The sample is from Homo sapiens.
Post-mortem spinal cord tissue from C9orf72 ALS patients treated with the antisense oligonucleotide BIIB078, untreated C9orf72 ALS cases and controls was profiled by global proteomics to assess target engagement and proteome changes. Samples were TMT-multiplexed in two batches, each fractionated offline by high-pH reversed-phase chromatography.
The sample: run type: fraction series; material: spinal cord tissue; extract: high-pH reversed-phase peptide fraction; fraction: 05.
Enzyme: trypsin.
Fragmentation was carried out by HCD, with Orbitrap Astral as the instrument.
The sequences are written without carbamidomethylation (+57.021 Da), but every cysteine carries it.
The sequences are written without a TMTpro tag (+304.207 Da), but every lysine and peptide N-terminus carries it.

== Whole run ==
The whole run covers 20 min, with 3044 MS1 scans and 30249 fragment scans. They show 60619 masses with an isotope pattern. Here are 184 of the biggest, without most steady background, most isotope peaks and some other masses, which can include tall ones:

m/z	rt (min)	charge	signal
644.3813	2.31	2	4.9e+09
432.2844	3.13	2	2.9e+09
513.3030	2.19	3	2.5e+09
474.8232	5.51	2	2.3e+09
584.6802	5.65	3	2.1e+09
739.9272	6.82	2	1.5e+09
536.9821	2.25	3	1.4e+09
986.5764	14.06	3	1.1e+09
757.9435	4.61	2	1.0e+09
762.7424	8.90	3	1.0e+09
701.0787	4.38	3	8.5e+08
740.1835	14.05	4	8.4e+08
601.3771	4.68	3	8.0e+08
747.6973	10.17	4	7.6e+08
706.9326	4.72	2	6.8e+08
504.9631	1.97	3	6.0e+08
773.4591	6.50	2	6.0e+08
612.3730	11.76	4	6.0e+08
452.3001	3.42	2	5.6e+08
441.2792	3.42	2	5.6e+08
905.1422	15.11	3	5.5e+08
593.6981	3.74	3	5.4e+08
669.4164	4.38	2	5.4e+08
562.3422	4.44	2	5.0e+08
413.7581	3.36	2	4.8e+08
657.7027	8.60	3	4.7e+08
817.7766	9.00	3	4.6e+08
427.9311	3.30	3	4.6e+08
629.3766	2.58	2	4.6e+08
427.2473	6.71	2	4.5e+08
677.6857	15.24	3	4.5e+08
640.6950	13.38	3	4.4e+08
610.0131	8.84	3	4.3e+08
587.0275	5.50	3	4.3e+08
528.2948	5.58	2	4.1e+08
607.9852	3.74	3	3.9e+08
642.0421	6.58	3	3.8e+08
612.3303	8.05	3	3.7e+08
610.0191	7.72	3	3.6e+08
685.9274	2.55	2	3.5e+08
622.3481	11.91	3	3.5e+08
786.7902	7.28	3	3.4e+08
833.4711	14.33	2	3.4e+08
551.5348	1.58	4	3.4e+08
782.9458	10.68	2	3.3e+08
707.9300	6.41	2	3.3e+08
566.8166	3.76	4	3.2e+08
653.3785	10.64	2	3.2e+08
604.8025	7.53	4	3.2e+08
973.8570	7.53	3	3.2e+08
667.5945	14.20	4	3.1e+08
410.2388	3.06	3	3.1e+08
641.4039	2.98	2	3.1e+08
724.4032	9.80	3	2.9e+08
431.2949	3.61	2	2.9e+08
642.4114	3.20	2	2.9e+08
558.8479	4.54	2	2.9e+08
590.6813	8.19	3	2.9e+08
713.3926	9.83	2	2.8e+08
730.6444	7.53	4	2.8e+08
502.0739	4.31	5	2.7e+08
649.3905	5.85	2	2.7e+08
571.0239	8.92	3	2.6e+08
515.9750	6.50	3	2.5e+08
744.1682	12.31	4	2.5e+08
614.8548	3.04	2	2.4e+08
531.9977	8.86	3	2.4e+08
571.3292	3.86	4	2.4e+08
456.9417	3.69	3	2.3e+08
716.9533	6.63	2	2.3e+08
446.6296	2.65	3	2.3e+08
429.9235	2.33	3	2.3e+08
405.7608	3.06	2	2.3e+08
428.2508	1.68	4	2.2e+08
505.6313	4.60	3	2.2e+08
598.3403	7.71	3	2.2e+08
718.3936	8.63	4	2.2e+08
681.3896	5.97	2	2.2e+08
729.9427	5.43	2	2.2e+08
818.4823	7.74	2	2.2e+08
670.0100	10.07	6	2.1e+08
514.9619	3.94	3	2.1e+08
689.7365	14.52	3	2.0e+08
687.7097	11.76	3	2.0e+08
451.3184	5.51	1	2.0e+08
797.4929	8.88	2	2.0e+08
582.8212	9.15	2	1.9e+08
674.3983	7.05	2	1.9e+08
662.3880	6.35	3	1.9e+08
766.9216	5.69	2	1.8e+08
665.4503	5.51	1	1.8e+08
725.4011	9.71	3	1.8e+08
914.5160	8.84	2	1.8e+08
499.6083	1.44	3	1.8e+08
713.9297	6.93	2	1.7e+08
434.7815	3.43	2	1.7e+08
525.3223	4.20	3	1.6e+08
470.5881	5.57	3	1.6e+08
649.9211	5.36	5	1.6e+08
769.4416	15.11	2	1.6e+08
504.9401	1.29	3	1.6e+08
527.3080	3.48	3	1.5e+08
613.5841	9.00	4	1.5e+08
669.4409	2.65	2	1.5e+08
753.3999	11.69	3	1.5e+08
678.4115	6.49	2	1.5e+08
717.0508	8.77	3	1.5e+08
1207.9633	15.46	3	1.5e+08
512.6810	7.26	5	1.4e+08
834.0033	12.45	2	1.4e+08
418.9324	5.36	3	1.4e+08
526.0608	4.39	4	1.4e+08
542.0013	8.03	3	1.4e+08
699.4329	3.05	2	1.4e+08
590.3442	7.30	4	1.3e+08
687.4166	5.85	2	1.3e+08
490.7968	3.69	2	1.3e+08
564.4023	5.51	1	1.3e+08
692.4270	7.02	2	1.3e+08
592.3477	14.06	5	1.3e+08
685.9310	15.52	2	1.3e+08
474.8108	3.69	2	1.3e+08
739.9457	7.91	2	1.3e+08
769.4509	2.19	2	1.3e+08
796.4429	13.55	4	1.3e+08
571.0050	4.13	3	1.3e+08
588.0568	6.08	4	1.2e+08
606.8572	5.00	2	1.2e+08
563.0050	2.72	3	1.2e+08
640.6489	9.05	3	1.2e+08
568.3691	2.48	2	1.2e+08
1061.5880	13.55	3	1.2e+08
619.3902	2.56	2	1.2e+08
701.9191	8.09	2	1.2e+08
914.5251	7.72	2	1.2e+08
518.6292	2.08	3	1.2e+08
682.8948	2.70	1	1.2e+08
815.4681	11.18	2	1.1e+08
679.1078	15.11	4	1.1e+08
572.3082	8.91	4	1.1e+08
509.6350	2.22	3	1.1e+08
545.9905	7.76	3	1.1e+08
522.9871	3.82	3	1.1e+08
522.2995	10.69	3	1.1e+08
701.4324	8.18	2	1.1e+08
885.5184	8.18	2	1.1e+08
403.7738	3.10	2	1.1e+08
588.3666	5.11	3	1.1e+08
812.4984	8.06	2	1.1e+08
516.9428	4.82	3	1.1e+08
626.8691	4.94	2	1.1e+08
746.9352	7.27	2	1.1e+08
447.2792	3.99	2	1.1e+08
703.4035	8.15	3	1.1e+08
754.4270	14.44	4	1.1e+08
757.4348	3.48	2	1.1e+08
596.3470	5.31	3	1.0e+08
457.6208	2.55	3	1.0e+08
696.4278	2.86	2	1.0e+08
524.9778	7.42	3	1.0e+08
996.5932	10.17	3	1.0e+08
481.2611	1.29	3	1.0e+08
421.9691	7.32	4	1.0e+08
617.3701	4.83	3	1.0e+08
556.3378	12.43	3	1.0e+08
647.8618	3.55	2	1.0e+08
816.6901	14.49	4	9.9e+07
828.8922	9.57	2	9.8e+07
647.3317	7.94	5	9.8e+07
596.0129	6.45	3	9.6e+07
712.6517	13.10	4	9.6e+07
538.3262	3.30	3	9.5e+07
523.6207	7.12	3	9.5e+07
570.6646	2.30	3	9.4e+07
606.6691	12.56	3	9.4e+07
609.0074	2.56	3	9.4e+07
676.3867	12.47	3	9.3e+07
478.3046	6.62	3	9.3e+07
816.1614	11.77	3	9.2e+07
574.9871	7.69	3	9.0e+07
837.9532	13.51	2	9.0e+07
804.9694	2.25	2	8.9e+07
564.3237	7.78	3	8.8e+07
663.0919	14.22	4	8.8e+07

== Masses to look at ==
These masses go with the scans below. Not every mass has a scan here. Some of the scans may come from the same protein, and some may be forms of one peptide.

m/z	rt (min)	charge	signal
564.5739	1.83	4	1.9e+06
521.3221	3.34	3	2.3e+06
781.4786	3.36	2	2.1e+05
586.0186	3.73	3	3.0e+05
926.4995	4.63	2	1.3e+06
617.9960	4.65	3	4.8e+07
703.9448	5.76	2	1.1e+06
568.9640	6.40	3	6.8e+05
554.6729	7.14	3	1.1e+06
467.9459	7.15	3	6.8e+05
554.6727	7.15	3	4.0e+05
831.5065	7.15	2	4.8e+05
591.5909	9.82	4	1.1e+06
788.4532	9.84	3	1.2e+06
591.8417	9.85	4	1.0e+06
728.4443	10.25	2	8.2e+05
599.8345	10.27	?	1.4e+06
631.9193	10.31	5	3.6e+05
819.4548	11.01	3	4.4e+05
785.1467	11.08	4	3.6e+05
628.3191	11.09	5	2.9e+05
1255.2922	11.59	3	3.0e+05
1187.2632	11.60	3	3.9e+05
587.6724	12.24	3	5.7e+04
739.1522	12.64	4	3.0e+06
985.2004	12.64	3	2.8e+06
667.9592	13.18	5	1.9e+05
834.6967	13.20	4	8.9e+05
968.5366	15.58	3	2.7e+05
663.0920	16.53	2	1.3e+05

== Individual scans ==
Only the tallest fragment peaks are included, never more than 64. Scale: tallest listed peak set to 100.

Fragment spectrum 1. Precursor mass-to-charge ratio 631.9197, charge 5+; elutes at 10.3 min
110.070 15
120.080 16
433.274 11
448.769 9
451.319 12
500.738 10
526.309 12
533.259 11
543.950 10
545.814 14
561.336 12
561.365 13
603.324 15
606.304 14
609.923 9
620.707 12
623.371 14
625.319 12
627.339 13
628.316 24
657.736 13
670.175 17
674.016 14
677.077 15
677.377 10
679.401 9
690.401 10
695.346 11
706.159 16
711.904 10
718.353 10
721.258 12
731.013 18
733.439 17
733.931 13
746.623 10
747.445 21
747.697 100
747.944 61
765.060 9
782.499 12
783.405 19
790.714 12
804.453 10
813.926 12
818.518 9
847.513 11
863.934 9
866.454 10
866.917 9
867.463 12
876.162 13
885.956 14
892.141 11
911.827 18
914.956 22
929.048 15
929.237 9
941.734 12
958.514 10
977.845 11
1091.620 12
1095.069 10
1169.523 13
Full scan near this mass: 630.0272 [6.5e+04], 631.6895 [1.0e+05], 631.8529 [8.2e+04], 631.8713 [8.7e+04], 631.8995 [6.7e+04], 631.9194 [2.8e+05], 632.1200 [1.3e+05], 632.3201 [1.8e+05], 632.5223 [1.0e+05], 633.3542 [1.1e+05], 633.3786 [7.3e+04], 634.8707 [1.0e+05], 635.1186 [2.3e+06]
Ions assigned: y4 (526.309), y8 (958.514), y12++ (695.346), y15++ +LSH (863.934), y16+++ +F (625.319), b2 +GA (433.274), b10++ (606.304), b16+++ (627.339), b21+++ (790.714), prec-H2O^5 (628.316), imm. H (110.070), imm. F (120.080)
Match: GAHN[Deamidated]GQGLGNAFLSHISACDGIFHLTR
ID confidence: unlikely, 35%
Competing matches: GAHNGQGLGN[Deamidated]AFLSHISACDGIFHLTR (unlikely, 5%)
From: Obg-like ATPase 1 (OLA1, Q9NTK5), if the peptide is right

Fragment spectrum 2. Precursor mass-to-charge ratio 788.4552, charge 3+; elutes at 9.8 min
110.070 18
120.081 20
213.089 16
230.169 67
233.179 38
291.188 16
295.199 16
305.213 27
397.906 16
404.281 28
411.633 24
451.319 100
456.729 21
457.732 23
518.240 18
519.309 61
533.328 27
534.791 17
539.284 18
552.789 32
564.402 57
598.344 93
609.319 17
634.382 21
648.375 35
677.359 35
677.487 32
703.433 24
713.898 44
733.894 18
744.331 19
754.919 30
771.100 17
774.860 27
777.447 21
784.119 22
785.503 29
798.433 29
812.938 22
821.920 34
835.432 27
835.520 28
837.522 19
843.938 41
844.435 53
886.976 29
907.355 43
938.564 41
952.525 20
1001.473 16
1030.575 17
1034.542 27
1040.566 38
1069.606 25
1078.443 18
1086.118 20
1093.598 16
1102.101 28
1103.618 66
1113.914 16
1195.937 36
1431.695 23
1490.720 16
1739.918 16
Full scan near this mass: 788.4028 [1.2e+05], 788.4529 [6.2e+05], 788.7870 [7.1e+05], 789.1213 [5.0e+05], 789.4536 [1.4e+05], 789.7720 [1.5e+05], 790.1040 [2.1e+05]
Ions assigned: y1 +K (451.319), y2 +I (564.402), y3 +L (677.487), y4 +C (837.522), y5 +T (938.564), y6 +M (1069.606), b1 +V (404.281), b2 +D (519.309), b5++ +KED (598.344), b9++ (843.938), b8-H2O++ (754.919), tag ion (305.213), b9++ iso1 (844.435)
Match: VDKEDVMTCLIK
ID confidence: confident, 99%
From: 4'-phosphopantetheine phosphatase (PANK4, Q9NVE7)

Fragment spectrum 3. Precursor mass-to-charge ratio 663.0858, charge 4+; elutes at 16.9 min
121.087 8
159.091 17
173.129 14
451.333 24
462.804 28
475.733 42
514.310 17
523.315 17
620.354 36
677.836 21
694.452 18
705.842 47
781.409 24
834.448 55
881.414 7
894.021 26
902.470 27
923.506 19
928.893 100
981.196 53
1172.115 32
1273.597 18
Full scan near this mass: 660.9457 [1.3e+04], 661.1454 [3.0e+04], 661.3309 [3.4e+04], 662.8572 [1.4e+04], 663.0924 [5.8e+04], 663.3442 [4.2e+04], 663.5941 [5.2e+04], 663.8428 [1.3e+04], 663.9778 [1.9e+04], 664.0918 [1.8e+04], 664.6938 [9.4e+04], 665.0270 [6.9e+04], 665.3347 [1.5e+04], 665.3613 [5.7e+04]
Ions assigned: none made
Match: unassigned

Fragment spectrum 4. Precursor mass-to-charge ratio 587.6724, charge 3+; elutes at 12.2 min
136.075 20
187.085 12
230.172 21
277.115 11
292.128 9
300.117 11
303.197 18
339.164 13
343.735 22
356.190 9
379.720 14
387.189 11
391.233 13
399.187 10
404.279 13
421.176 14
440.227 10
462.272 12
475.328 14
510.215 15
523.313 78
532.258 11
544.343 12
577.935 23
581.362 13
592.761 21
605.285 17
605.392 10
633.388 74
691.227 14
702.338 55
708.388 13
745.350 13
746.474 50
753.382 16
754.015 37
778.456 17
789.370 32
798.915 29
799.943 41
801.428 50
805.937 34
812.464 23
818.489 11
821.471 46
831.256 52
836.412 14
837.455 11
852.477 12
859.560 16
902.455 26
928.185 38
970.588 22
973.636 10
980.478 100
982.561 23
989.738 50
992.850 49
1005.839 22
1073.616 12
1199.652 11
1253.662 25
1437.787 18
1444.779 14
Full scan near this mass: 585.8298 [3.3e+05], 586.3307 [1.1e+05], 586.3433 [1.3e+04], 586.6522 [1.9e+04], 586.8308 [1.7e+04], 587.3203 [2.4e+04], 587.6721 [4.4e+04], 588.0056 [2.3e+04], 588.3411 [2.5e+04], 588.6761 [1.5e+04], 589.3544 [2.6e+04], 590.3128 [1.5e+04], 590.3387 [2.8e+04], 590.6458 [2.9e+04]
Ions assigned: y5 (605.285), y6 +P (702.338), y7 +S (789.370), y8 +L (902.455), y11 +ALL (1199.652), b2 +GI (475.328), b4 +SA (633.388), b5 +L (746.474), b6 +L (859.560), b3-H2O (544.343), a4 (605.392), internal-SPD (300.117), internal-SPDV (399.187)
Match: GISALLLSPDVTDR
ID confidence: confident, 99%
From: Sodium/calcium exchanger 3 (SLC8A3, P57103)

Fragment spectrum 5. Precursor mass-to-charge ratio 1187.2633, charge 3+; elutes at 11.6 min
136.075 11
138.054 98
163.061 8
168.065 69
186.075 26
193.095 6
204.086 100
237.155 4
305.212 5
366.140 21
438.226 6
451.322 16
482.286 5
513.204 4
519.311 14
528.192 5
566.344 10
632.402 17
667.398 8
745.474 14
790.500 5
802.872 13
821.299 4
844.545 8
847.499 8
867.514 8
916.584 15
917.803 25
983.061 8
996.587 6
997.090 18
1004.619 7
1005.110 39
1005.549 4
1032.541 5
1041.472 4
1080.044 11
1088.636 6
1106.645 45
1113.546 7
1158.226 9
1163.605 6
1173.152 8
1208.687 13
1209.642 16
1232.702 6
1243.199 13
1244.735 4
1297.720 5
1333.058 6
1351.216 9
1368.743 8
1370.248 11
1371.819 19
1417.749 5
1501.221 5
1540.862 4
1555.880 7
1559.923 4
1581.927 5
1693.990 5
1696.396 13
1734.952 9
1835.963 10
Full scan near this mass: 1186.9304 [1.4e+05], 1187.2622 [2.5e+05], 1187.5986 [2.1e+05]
Ions assigned: y1 +K (451.322), y2 +D (566.344), y3 +T (667.398), y5 +TV (867.514), b2 +VD (519.311), b3 +I (632.402), b4 +I (745.474), b5 +V (844.545), y6-NH3++ (482.286), HexNAc fragment oxonium (138.054), HexNAc-2H2O oxonium (168.065), HexNAc-H2O oxonium (186.075), HexNAc oxonium (204.086), HexHexNAc oxonium (366.140), Hex2HexNAc oxonium (528.192), Y0++ (1005.110), Y1++ (1106.645), Y4++ (1370.248)
Match: VDIIVANLTVTDK, glycosylated (about 1550 Da of glycan, composition uncertain), taking the precursor as the M+1 isotope peak
ID confidence: probable, 90%
From: Cadherin-2 (CDH2, P19022)

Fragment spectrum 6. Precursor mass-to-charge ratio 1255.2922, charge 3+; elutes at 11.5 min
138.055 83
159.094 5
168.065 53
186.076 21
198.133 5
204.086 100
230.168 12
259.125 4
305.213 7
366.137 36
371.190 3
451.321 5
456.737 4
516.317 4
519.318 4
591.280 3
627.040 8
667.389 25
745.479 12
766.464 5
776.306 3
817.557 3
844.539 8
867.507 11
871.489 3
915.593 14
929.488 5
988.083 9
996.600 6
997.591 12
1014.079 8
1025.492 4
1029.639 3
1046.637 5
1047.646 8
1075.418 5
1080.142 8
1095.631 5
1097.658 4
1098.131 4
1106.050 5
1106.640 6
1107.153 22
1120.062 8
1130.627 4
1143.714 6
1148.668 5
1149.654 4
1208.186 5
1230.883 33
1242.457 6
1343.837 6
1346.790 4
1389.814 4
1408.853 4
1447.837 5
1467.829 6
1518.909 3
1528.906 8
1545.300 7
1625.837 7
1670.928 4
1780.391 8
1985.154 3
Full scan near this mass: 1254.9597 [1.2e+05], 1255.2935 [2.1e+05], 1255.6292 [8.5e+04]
Ions assigned: y1 +K (451.321), y3 +TD (667.389), y4 +V (766.464), y5 +T (867.507), b2 +VD (519.318), b4 +II (745.479), b5 +V (844.539), b6 +A (915.593), b7 +N (1029.639), y8-NH3 (1148.668), HexNAc fragment oxonium (138.055), HexNAc-2H2O oxonium (168.065), HexNAc-H2O oxonium (186.076), HexNAc oxonium (204.086), HexHexNAc oxonium (366.137), Y1++ (1106.640), Y2++ (1208.186), tag ion (305.213)
Match: VDIIVANLTVTDK with an N-glycan of about 1753 Da, composition not settled, taking the precursor as the M+2 isotope peak
ID confidence: probable, 90%
From: Cadherin-2 (CDH2, P19022)

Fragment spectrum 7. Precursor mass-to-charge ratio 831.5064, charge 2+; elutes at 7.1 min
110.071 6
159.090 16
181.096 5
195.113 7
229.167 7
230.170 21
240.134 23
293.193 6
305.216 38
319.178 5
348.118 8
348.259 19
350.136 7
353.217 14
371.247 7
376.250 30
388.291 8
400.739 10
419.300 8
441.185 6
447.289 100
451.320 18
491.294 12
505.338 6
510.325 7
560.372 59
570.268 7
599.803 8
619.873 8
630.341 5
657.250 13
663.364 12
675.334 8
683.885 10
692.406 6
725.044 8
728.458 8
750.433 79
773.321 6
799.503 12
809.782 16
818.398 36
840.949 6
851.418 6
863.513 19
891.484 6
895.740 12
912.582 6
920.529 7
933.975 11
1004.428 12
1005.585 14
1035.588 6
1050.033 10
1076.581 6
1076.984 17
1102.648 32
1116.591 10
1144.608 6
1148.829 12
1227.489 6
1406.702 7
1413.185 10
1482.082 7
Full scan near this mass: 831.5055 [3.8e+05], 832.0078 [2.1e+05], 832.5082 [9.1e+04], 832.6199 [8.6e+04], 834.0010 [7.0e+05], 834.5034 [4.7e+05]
Ions assigned: y1 +K (451.320), y4 +PSD (750.433), y5 +L (863.513), y7 +AA (1005.585), y8 +P (1102.648), b1 +A (376.250), b2 +A (447.289), b3 +I (560.372), b5 +PA (728.458), b6 +A (799.503), b7 +L (912.582), a1 (348.259), a2 (419.300), internal-PAA (240.134), internal-AIPA (353.217), tag ion (305.216)
Match: AAIPAALPSDK
ID confidence: confident, 99%
From: Sterol 26-hydroxylase, mitochondrial (CYP27A1, Q02318)

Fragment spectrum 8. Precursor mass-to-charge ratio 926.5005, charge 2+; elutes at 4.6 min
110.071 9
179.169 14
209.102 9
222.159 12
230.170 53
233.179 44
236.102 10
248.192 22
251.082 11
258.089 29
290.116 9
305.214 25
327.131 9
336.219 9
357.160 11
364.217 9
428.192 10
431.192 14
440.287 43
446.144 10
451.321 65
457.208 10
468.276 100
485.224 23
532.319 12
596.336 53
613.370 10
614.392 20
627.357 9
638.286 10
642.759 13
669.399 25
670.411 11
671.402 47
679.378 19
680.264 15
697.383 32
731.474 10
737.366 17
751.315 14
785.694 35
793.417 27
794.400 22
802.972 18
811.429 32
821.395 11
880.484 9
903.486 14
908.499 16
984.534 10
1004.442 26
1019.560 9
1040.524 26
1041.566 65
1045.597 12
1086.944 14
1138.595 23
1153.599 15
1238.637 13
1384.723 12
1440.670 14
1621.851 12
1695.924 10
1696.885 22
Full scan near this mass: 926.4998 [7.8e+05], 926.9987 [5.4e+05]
Ions assigned: y1 +K (451.321), y2 +Y (614.392), y3 +G (671.402), y6 +PCI (1041.566), y9 +QTN (1384.723), b1 +Y (468.276), b2 +Q (596.336), b3 +T (697.383), b4 +N (811.429), b8 (1238.637), y7-NH3 (1138.595), b3-H2O (679.378), b4-H2O (793.417), b4-NH3 (794.400), a1 (440.287), a3 (669.399), internal-PC (258.089), tag ion (305.214)
Match: YQTNPCIGYK
ID confidence: confident, 99%
From: Integrin beta-5 (ITGB5, P18084)

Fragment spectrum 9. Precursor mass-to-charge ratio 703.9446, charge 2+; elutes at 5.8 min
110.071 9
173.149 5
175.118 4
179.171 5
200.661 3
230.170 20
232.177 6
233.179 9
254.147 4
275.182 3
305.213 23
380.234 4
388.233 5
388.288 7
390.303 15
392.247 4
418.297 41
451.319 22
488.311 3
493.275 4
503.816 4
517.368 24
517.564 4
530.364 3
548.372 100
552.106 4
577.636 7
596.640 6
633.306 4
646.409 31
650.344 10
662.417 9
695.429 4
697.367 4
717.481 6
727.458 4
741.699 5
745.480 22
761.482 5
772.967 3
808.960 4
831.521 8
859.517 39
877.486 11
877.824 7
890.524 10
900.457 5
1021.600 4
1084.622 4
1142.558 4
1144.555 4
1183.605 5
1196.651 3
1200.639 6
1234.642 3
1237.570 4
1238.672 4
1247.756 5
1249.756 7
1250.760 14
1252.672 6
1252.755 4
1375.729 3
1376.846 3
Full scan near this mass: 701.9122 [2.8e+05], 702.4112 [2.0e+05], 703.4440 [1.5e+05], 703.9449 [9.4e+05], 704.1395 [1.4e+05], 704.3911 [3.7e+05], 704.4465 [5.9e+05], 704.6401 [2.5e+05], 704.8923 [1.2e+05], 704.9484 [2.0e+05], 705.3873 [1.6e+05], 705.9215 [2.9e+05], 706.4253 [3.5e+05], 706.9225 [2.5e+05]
Ions assigned: y1 +K (451.319), y2 +P (548.372), y3 +N (662.417), y4 +V (761.482), y5 +E (890.524), b1 +L (418.297), b2 +V (517.368), b3 +E (646.409), b4 +V (745.480), b5 +N (859.517), y2-H2O (530.364), b4-H2O (727.458), a1 (390.303), a4 (717.481), a5 (831.521), prec-NH3++ (695.429), tag ion (305.213)
Match: LVEVNPK
ID confidence: confident, 99%
From: Plastin-2 (LCP1, P13796) (or a close relative)

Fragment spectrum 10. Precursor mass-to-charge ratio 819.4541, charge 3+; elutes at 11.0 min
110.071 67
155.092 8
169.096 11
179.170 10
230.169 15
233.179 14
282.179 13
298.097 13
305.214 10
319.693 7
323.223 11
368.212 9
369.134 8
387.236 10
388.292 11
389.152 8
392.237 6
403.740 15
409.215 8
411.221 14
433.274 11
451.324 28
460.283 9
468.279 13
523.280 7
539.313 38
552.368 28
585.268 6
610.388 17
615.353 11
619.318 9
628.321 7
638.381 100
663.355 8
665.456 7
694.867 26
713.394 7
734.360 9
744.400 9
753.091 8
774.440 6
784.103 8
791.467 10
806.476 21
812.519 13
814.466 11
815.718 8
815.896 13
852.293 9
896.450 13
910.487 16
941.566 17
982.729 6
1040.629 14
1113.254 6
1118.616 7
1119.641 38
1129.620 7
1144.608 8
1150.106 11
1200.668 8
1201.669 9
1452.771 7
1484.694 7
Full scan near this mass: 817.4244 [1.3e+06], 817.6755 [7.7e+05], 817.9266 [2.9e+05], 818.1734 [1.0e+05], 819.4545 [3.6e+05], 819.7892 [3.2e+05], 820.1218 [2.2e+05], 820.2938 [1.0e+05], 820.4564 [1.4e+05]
Ions assigned: y1 +K (451.324), y2 +T (552.368), y3 +L (665.456), y4 +F (812.519), y5 +E (941.566), y6 +V (1040.629), y7 +C (1200.668), b1 +Y (468.279), b2 +A (539.313), b3 +V (638.381), b5 +PA (806.476), b8 +LEA (1119.641), b13++ (896.450), a3 (610.388), internal-PA (169.096), internal-HC (298.097), internal-AHC (369.134), internal-CVE (389.152), internal-PALEAH (619.318), imm. H (110.071), tag ion (305.214), y7 iso1 (1201.669)
Match: YAVPALEAHCVEFLTK
ID confidence: confident, 99%
From: BTB/POZ domain-containing protein 1 (BTBD1, Q9H0C5)

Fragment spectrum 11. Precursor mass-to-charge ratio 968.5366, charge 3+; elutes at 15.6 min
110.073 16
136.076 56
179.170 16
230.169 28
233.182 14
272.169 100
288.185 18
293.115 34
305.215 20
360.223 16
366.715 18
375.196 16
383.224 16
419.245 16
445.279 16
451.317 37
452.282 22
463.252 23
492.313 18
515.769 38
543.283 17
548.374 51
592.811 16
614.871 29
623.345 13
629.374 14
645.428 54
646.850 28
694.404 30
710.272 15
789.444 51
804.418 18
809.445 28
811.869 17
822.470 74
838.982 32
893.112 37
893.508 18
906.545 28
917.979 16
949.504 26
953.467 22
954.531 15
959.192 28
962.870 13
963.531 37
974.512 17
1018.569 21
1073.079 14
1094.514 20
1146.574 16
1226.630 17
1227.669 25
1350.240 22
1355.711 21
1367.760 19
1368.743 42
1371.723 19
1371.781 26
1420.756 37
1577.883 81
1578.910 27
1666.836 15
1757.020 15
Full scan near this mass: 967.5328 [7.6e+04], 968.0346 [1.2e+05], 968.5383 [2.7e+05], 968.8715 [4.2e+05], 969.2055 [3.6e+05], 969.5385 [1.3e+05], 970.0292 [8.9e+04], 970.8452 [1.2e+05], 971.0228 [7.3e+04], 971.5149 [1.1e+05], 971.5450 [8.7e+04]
Ions assigned: y1 +K (451.317), y2 +P (548.374), y3 +P (645.428), y10 (1367.760), y12 +PI (1577.883), y12++ (789.444), y13++ +V (838.982), b1 +F (452.282), b3 +LE (694.404), b5 +AG (822.470), b8 +IYE (1227.669), prec-NH3+++ (962.870), imm. Y (136.076), tag ion (305.215)
Match: FLEAGIYEVPIIITDSGNPPK, carrying a sodium ion in place of a proton (+21.982 Da) at an undetermined site
ID confidence: possible, 40%
From: Cadherin-2 (CDH2, P19022), if the peptide is right

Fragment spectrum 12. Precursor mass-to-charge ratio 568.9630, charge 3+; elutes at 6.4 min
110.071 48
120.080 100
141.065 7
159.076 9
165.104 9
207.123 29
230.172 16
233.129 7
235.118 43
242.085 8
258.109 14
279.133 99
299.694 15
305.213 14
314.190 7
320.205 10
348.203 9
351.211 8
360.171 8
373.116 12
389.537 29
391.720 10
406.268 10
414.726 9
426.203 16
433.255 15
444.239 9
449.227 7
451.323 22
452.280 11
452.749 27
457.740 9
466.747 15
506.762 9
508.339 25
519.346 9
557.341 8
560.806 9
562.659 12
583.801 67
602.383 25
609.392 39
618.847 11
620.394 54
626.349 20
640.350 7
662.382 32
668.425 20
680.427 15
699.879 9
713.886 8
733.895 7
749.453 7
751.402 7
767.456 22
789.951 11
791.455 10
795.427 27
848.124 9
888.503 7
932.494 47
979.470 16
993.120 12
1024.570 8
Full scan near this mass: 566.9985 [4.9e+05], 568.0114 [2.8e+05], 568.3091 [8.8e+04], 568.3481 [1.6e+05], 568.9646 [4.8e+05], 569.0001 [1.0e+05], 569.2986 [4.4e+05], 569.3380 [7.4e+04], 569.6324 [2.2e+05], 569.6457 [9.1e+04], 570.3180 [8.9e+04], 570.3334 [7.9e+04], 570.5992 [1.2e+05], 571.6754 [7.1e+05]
Ions assigned: y2 +PY (279.133), y3 +F (426.203), b1 +F (452.280), b4 +QTN (795.427), b5 +H (932.494), b5++ (466.747), b7++ +PH (583.801), b8++ +I (640.350), b9++ +F (713.886), b5-H2O++ (457.740), b6-NH3++ (506.762), internal-PHI (348.203), imm. H (110.071), imm. F (120.080), tag ion (305.213)
Match: FQTNHPHIFPY
ID confidence: probable, 90%
From: 4'-phosphopantetheine phosphatase (PANK4, Q9NVE7)

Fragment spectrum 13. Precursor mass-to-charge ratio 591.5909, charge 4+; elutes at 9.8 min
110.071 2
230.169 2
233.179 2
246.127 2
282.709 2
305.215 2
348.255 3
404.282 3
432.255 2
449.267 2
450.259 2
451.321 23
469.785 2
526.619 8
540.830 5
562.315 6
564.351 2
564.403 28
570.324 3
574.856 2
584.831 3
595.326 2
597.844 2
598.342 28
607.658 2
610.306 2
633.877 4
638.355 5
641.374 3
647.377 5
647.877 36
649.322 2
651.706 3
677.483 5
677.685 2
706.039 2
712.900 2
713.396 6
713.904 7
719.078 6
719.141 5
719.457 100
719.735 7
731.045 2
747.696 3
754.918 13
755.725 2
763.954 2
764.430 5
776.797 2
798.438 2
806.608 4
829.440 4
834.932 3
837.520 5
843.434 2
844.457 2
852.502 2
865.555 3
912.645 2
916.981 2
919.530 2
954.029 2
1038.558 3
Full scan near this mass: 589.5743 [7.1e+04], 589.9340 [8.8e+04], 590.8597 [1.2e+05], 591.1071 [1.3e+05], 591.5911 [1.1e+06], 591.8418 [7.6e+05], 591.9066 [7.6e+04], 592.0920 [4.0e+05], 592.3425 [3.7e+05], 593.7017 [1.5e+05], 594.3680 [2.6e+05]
Same neutral mass as scan 2, in a different charge state and at about the same time. Shared peaks include scan 2's b1, b5++, y1, y2, y3 and y4.
Ions assigned: y1 +K (451.321), y2 +I (564.403), y2++ (282.709), y3 +L (677.483), y4 +C (837.520), y5++ +T (469.785), b1 +V (404.282), b4++ +DKE (540.830), b5++ +D (598.342), b6++ +V (647.877), b7++ +M (713.396), b8-H2O++ (754.918), b9-H2O++ (834.932), tag ion (305.215), b7++ iso1 (713.904)
Match: VDKEDVMTCLIK
ID confidence: confident, 99%
From: 4'-phosphopantetheine phosphatase (PANK4, Q9NVE7)

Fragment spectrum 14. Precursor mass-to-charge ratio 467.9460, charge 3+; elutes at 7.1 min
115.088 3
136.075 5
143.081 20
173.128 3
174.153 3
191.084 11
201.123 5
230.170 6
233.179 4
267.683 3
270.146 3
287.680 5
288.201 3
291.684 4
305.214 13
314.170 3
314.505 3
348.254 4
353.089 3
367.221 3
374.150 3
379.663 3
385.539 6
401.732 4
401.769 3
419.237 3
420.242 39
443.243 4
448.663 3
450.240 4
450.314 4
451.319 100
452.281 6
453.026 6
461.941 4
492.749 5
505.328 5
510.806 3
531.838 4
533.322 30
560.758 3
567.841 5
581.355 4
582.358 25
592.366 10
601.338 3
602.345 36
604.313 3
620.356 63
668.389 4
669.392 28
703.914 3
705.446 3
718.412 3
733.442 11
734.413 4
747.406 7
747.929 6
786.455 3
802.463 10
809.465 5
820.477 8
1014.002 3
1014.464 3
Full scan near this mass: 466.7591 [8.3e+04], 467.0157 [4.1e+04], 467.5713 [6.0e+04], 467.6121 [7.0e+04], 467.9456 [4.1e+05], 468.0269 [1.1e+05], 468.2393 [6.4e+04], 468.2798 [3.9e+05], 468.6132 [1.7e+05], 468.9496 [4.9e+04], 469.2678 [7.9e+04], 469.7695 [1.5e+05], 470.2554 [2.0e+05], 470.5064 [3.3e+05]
Ions assigned: y1 +K (451.319), y2 +M (582.358), y2++ (291.684), y3 +S (669.392), b1 +D (420.242), b2 +L (533.322), b3 +S (620.356), b4 +L (733.442), b5 +S (820.477), b3-H2O (602.345), b5-H2O (802.463), a2 (505.328), a3 (592.366), a4 (705.446), prec-H2O+++ (461.941), internal-LS-CO (173.128), internal-LS (201.123), tag ion (305.214)
Match: DLSLSMK
ID confidence: confident, 98%
From: Integrin beta-5 (ITGB5, P18084) (or a close relative)

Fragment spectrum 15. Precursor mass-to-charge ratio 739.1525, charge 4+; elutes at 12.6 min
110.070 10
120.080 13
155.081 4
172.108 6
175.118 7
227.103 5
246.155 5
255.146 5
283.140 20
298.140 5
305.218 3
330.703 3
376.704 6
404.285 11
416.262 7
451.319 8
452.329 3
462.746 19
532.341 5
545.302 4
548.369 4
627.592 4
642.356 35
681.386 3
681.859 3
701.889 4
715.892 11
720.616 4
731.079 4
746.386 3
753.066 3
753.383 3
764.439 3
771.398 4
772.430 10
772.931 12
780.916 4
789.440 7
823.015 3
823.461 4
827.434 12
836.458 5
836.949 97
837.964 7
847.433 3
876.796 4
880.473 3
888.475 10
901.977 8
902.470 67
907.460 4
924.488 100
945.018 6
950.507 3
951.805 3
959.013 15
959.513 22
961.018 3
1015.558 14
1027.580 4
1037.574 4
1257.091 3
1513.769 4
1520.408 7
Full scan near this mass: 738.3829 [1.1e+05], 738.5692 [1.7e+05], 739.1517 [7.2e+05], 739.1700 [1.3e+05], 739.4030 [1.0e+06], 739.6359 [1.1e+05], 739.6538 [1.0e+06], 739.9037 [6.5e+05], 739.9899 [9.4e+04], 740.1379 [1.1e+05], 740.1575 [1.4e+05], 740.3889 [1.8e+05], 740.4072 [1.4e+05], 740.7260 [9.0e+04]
Ions assigned: y1 +R (175.118), y2 +A (246.155), y4 +AV (416.262), y5 +E (545.302), y6 +P (642.356), y8 +GQ (827.434), y9 +P (924.488), y9++ (462.746), y10 +L (1037.574), b1 +V (404.285), b2 +Q (532.341), b4 +QE (789.440), b10++ (715.892), b11++ +L (772.430), b12++ +E (836.949), b13++ +M (902.470), b14++ +L (959.013), b15++ +L (1015.558), y7-NH3 (753.383), y7-H2O++ (376.704), y9-NH3 (907.460), y16-H2O++ (847.433), b14-NH3++ (950.507), internal-PG (155.081), internal-PE (227.103), internal-PGQ (283.140), internal-PEA (298.140), b11++ iso1 (772.931), b14++ iso1 (959.513)
Match: VQQELSRPGMLEMLLPGQPEAVAR
ID confidence: confident, 99%
From: Glutathione synthetase (GSS, P48637)

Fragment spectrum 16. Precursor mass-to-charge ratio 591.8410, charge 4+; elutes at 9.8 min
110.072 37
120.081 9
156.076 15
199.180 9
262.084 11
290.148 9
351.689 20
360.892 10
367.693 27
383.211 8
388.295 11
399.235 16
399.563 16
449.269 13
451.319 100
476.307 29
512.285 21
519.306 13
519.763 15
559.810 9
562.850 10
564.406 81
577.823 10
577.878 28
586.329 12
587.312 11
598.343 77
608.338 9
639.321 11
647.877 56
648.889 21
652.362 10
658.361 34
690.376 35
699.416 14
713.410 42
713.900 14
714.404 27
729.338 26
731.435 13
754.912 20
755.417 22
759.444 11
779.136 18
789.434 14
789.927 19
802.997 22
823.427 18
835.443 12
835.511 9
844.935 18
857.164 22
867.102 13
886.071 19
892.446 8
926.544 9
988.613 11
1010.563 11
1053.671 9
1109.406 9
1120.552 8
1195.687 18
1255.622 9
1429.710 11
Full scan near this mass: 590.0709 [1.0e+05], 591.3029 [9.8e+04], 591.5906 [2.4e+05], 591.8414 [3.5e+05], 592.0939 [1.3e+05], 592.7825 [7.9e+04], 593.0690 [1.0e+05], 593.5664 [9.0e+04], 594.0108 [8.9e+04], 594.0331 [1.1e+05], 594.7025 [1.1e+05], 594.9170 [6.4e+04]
Ions assigned: y1 +K (451.319), y2 +I (564.406), b2 +VD (519.306), b3++ +K (476.307), b5 +ED (1195.687), b5++ (598.343), b6++ +V (647.877), b7++ +M (713.410), b8-H2O++ (754.912), b8-NH3++ (755.417)
Match: VDKEDVMTCLIK at M+1
ID confidence: confident, 99%
From: 4'-phosphopantetheine phosphatase (PANK4, Q9NVE7)

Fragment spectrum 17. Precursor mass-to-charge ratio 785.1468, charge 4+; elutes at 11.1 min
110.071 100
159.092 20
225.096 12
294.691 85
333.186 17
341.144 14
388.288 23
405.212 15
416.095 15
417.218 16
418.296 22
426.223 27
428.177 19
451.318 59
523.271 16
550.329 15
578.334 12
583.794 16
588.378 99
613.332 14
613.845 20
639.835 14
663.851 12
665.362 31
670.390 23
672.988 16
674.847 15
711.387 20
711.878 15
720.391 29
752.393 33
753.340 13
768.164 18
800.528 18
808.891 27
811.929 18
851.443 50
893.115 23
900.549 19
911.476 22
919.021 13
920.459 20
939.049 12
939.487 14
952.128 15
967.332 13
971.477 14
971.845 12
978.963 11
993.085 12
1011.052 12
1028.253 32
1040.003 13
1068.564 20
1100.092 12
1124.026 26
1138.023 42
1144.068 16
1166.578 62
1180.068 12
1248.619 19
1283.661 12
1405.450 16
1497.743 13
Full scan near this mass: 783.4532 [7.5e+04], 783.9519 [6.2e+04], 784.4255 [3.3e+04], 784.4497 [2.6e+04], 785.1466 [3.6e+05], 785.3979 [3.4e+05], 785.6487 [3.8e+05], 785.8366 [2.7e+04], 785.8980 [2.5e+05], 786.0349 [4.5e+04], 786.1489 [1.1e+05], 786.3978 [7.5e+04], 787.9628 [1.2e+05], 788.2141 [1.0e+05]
Ions assigned: y1 +K (451.318), y2 +H (588.378), y2++ (294.691), y4 +LV (800.528), y8++ (639.835), y10++ +PQ (752.393), y17++ (1144.068), b1 +I (418.296), b2 +C (578.334), b3 +S (665.362), b4 +W (851.443), b7 +SLD (1166.578), b10 +MLS (1497.743), y10-CH4SO++ (720.391), b5-H2O (920.459), b11-H2O++ (808.891), b14-H2O++ (978.963), a2 (550.329), internal-SH (225.096), internal-PQD (341.144), internal-PQDS (428.177), imm. H (110.071), imm. W (159.092)
Match: ICSWSLDMLSHPQDSM[Oxidation]ELVHK
ID confidence: confident, 99%
From: Isoform 2B of Cytoplasmic dynein 1 intermediate chain 2 (DYNC1I2, Q13409-2) (or a close relative)

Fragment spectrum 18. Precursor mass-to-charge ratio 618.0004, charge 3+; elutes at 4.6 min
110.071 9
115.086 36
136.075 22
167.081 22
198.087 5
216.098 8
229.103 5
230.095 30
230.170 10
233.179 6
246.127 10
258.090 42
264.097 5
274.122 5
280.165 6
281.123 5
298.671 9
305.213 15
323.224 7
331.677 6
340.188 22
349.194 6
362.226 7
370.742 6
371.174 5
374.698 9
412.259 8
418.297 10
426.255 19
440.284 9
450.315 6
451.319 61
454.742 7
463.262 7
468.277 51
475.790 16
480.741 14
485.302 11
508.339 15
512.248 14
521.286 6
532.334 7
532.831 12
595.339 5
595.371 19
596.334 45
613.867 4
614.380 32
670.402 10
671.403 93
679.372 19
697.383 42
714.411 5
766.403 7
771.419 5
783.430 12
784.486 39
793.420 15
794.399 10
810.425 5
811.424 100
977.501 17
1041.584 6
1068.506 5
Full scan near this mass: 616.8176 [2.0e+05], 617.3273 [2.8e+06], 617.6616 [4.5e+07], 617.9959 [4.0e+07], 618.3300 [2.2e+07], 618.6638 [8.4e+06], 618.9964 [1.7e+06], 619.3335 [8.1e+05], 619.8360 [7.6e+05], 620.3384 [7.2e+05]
The same neutral mass as scan 8, at another charge and at about the same time. Recurring here: scan 8's b1, b2, b3, b4, y1, y2 and y3.
Ions assigned: y1 +K (451.319), y2 +Y (614.380), y3 +G (671.403), y4 +I (784.486), y6++ +PC (521.286), b1 +Y (468.277), b2 +Q (596.334), b3 +T (697.383), b4 +N (811.424), b6 +PC (1068.506), b3-H2O (679.372), b4-H2O (793.420), b4-NH3 (794.399), a1 (440.284), a4 (783.430), internal-TN-H2O (198.087), internal-TN (216.098), internal-PC-CO (230.095), internal-CI-CO (246.127), internal-PC (258.090), internal-CI (274.122), internal-PCI (371.174), imm. Y (136.075), tag ion (305.213)
Match: YQTNPCIGYK
ID confidence: confident, 99%
From: Integrin beta-5 (ITGB5, P18084)

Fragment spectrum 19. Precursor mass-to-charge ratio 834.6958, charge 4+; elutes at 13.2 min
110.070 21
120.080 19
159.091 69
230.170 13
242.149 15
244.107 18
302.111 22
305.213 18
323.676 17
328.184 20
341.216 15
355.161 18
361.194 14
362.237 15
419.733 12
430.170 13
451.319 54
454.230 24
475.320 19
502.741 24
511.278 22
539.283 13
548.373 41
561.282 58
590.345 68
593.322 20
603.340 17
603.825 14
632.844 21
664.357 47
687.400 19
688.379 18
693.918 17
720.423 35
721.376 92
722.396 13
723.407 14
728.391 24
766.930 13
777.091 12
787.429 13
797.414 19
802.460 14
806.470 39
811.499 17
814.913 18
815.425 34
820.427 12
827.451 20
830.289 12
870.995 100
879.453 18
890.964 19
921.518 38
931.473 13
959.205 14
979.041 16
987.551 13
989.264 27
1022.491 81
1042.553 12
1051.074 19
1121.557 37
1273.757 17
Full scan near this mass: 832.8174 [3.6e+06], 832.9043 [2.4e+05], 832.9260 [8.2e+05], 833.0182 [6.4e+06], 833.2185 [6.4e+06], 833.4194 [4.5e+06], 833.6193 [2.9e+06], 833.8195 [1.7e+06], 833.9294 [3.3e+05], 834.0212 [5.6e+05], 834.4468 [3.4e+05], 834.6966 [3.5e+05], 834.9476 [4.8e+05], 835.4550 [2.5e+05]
Ions assigned: y1 +K (451.319), y4 +PGD (720.423), y9 (1273.757), y10++ +I (693.918), y13++ +PQE (870.995), y14++ +T (921.518), y16++ +QM (1051.074), b1 +G (362.237), b4 +SGS (593.322), b5 +A (664.357), b6 +G (721.376), b8 +WD (1022.491), b9 +V (1121.557), y16-NH3++ (1042.553), internal-VIQ (341.216), internal-PQE (355.161), internal-AGWD (430.170), internal-PQEIA (539.283), imm. W (159.091), tag ion (305.213)
Match: GSGSAGWDVIQMTPQEIAVNLRPGDK at M+1
ID confidence: confident, 99%
From: Integrin beta-5 (ITGB5, P18084)

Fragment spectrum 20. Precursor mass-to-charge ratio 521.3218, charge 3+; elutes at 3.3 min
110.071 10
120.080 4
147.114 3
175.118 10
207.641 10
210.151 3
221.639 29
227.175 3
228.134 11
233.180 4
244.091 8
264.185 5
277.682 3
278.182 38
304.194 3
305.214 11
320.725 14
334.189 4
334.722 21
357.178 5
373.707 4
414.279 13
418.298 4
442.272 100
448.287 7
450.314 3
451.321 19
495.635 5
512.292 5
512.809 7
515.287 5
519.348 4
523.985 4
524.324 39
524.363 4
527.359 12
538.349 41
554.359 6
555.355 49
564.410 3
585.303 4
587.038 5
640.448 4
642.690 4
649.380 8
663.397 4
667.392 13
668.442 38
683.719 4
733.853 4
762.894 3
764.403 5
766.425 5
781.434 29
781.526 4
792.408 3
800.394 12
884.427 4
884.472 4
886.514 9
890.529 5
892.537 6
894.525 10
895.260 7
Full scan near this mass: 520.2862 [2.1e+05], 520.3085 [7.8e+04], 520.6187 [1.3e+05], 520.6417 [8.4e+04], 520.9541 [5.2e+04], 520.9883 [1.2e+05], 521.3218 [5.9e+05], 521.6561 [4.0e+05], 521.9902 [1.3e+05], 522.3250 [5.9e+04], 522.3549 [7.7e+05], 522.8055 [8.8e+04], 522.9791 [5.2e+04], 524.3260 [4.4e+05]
Ions assigned: y1 +K (451.321), y2 +S (538.349), y3 +E (667.392), y4 +N (781.434), y5 +I (894.525), b1 +H (442.272), b1++ (221.639), b2 +I (555.355), b2++ (278.182), b3 +L (668.442), b3++ (334.722), b4 +I (781.526), b5++ +N (448.287), b6++ +E (512.809), y3-H2O (649.380), y4-NH3 (764.403), a1 (414.279), a2 (527.359), a3 (640.448), internal-IL (227.175), internal-IN (228.134), internal-NE (244.091), internal-INE (357.178), imm. H (110.071), tag ion (305.214)
Match: HILINESK
ID confidence: confident, 99%
From: Trafficking protein particle complex subunit 8 (TRAPPC8, Q9Y2L5)

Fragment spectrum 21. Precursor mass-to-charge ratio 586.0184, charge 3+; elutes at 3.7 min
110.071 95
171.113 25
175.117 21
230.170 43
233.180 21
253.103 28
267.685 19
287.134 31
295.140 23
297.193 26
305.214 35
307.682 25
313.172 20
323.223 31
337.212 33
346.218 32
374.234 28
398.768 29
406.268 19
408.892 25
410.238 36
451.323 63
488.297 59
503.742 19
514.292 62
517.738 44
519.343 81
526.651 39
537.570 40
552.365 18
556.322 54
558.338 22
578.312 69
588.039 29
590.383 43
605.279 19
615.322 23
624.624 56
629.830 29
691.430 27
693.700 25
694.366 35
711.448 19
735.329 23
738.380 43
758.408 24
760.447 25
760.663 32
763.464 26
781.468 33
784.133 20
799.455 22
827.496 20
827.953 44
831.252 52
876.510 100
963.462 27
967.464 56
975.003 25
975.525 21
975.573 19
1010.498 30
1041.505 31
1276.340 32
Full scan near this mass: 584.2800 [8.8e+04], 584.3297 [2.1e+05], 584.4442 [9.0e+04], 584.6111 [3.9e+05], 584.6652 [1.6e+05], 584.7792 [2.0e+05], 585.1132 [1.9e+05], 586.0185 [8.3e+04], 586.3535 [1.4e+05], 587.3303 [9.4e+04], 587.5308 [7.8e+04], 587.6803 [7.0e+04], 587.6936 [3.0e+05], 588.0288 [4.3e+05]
Ions assigned: y1 +K (451.323), y2 +T (552.365), y5 +AGT (781.468), b1 +T (406.268), b2 +I (519.343), b3 +A (590.383), b4 +T (691.430), b6 +GQ (876.510), b7 +V (975.573), y2-H2O++ (267.685), y5-H2O (763.464), internal-TGQ (287.134), tag ion (305.214)
Match: TIATGQVAGTTK
ID confidence: confident, 99%
From: Isoform 2 of Echinoderm microtubule-associated protein-like 2 (EML2, O95834-2) (or a close relative)

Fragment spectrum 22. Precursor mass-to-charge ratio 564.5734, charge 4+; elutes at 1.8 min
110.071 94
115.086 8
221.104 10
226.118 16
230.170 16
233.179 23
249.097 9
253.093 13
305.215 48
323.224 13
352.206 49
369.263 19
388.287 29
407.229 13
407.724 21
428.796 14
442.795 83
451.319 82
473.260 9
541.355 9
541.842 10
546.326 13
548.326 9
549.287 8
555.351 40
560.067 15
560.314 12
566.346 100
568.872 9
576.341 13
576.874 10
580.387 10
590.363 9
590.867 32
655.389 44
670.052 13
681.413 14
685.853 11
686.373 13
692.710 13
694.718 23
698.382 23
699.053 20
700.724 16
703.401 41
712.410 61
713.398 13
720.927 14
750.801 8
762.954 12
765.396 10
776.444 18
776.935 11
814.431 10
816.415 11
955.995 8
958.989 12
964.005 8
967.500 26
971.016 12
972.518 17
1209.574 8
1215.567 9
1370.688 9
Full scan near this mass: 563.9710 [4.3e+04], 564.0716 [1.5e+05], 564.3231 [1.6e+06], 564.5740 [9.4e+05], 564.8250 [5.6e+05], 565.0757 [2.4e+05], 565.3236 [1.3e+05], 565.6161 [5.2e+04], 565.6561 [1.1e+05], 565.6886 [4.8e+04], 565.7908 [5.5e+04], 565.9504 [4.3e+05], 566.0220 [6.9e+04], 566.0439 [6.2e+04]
Ions assigned: y1 +K (451.319), y2 +D (566.346), y3 +H (703.401), y3++ (352.206), y5++ +NQ (473.260), y9 (1370.688), y9++ (685.853), b1++ +K (369.263), b2++ +F (442.795), b4++ +PQ (555.351), b5++ +A (590.867), b6++ +E (655.389), b7++ +N (712.410), b8++ +Q (776.444), y3-NH3 (686.373), y4-NH3 (814.431), y4-H2O++ (407.229), y4-NH3++ (407.724), prec-NH3++++ (560.067), internal-PQ (226.118), internal-HD (253.093), imm. H (110.071), tag ion (305.215), prec-NH3++++ iso1 (560.314)
Match: KFPQAENQHDK at M+1
ID confidence: confident, 99%
From: Protein diaphanous homolog 2 (DIAPH2, O60879)

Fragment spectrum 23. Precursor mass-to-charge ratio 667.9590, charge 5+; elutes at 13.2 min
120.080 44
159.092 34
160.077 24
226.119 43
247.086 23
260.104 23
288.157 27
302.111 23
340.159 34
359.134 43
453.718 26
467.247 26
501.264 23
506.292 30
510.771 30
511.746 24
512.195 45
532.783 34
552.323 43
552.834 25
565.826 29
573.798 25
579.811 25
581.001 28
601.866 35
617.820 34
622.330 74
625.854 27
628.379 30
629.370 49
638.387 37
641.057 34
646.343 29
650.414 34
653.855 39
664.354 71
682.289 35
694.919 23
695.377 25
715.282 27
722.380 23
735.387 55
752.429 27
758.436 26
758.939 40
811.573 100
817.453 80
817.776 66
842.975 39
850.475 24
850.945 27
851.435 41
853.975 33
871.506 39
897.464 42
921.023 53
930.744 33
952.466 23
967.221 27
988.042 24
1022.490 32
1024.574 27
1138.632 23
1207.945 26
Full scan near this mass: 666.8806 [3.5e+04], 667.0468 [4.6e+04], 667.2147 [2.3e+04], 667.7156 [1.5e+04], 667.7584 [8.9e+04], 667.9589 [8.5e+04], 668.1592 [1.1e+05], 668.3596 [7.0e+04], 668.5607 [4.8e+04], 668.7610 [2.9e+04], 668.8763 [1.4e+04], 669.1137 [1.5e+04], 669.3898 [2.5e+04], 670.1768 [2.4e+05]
Ions assigned: y7++ (552.323), y8++ +V (601.866), y11++ +EIA (758.436), y13+++ +PQ (581.001), b3 +GSG (506.292), b5 +SA (664.354), b8 +GWD (1022.490), y9-H2O++ (628.379), b5-H2O (646.343), imm. W (159.092), y11++ iso1 (758.939)
Match: GSGSAGWDVIQMTPQEIAVNLRPGDK at M+1
ID confidence: likely, 75%
From: Integrin beta-5 (ITGB5, P18084), if the peptide is right

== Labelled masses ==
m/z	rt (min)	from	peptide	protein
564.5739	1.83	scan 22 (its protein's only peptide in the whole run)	KFPQAENQHDK at M+1	DIAPH2 (rests on one peptide)
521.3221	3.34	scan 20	HILINESK	TRAPPC8
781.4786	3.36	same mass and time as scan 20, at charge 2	HILINESK	TRAPPC8
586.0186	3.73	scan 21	TIATGQVAGTTK	EML2 (or a close relative)
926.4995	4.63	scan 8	YQTNPCIGYK	ITGB5
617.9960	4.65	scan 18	YQTNPCIGYK	ITGB5
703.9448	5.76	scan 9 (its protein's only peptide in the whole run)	LVEVNPK	LCP1 (or a close relative) (rests on one peptide)
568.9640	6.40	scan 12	FQTNHPHIFPY	PANK4
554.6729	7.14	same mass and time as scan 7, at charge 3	AAIPAALPSDK	CYP27A1
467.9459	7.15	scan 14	DLSLSMK	ITGB5 (or a close relative)
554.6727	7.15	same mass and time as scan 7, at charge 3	AAIPAALPSDK	CYP27A1
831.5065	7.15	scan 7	AAIPAALPSDK	CYP27A1
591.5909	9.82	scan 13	VDKEDVMTCLIK	PANK4
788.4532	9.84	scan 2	VDKEDVMTCLIK	PANK4
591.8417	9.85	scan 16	VDKEDVMTCLIK at M+1	PANK4
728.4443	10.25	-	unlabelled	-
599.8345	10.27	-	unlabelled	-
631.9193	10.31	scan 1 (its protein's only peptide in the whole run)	GAHN[Deamidated]GQGLGNAFLSHISACDGIFHLTR (only a guess)	OLA1, if the peptide is right (rests on one peptide)
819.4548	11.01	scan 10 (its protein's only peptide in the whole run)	YAVPALEAHCVEFLTK	BTBD1 (rests on one peptide)
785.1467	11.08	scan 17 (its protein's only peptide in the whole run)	ICSWSLDMLSHPQDSM[Oxidation]ELVHK	DYNC1I2 (or a close relative) (rests on one peptide)
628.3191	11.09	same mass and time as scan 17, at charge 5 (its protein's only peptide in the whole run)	ICSWSLDMLSHPQDSM[Oxidation]ELVHK	DYNC1I2 (or a close relative) (rests on one peptide)
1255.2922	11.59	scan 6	VDIIVANLTVTDK with an N-glycan of about 1753 Da, composition not settled, taking the precursor as the M+2 isotope peak	CDH2
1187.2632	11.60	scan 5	VDIIVANLTVTDK plus an N-glycan near 1550 Da; its composition is open, taking the precursor as the M+1 isotope peak	CDH2
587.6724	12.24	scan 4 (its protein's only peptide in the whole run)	GISALLLSPDVTDR	SLC8A3 (rests on one peptide)
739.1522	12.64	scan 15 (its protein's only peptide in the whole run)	VQQELSRPGMLEMLLPGQPEAVAR	GSS (rests on one peptide)
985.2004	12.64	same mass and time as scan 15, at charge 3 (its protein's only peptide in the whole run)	VQQELSRPGMLEMLLPGQPEAVAR	GSS (rests on one peptide)
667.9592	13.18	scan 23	GSGSAGWDVIQMTPQEIAVNLRPGDK at M+1 (uncertain)	ITGB5, if the peptide is right
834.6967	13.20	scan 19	GSGSAGWDVIQMTPQEIAVNLRPGDK at M+1	ITGB5
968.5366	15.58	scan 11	FLEAGIYEVPIIITDSGNPPK with a sodium ion in place of a proton (+21.982 Da); the site is not settled (only a guess)	CDH2, if the peptide is right
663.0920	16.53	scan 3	unlabelled	-

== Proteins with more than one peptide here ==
- Scans 2, 12, 13 and 16: 2 peptides of 4'-phosphopantetheine phosphatase (PANK4, Q9NVE7). These scans cover residues 142-153 and 179-189 of its 773 residues.
- Scans 8, 14, 18 and 19: 3 peptides of Integrin beta-5 (ITGB5, P18084). These scans cover residues 98-123, 145-151 and 197-206 of its 799 residues. 1 of the peptides could also come from a close relative. Scan 23 may belong here too.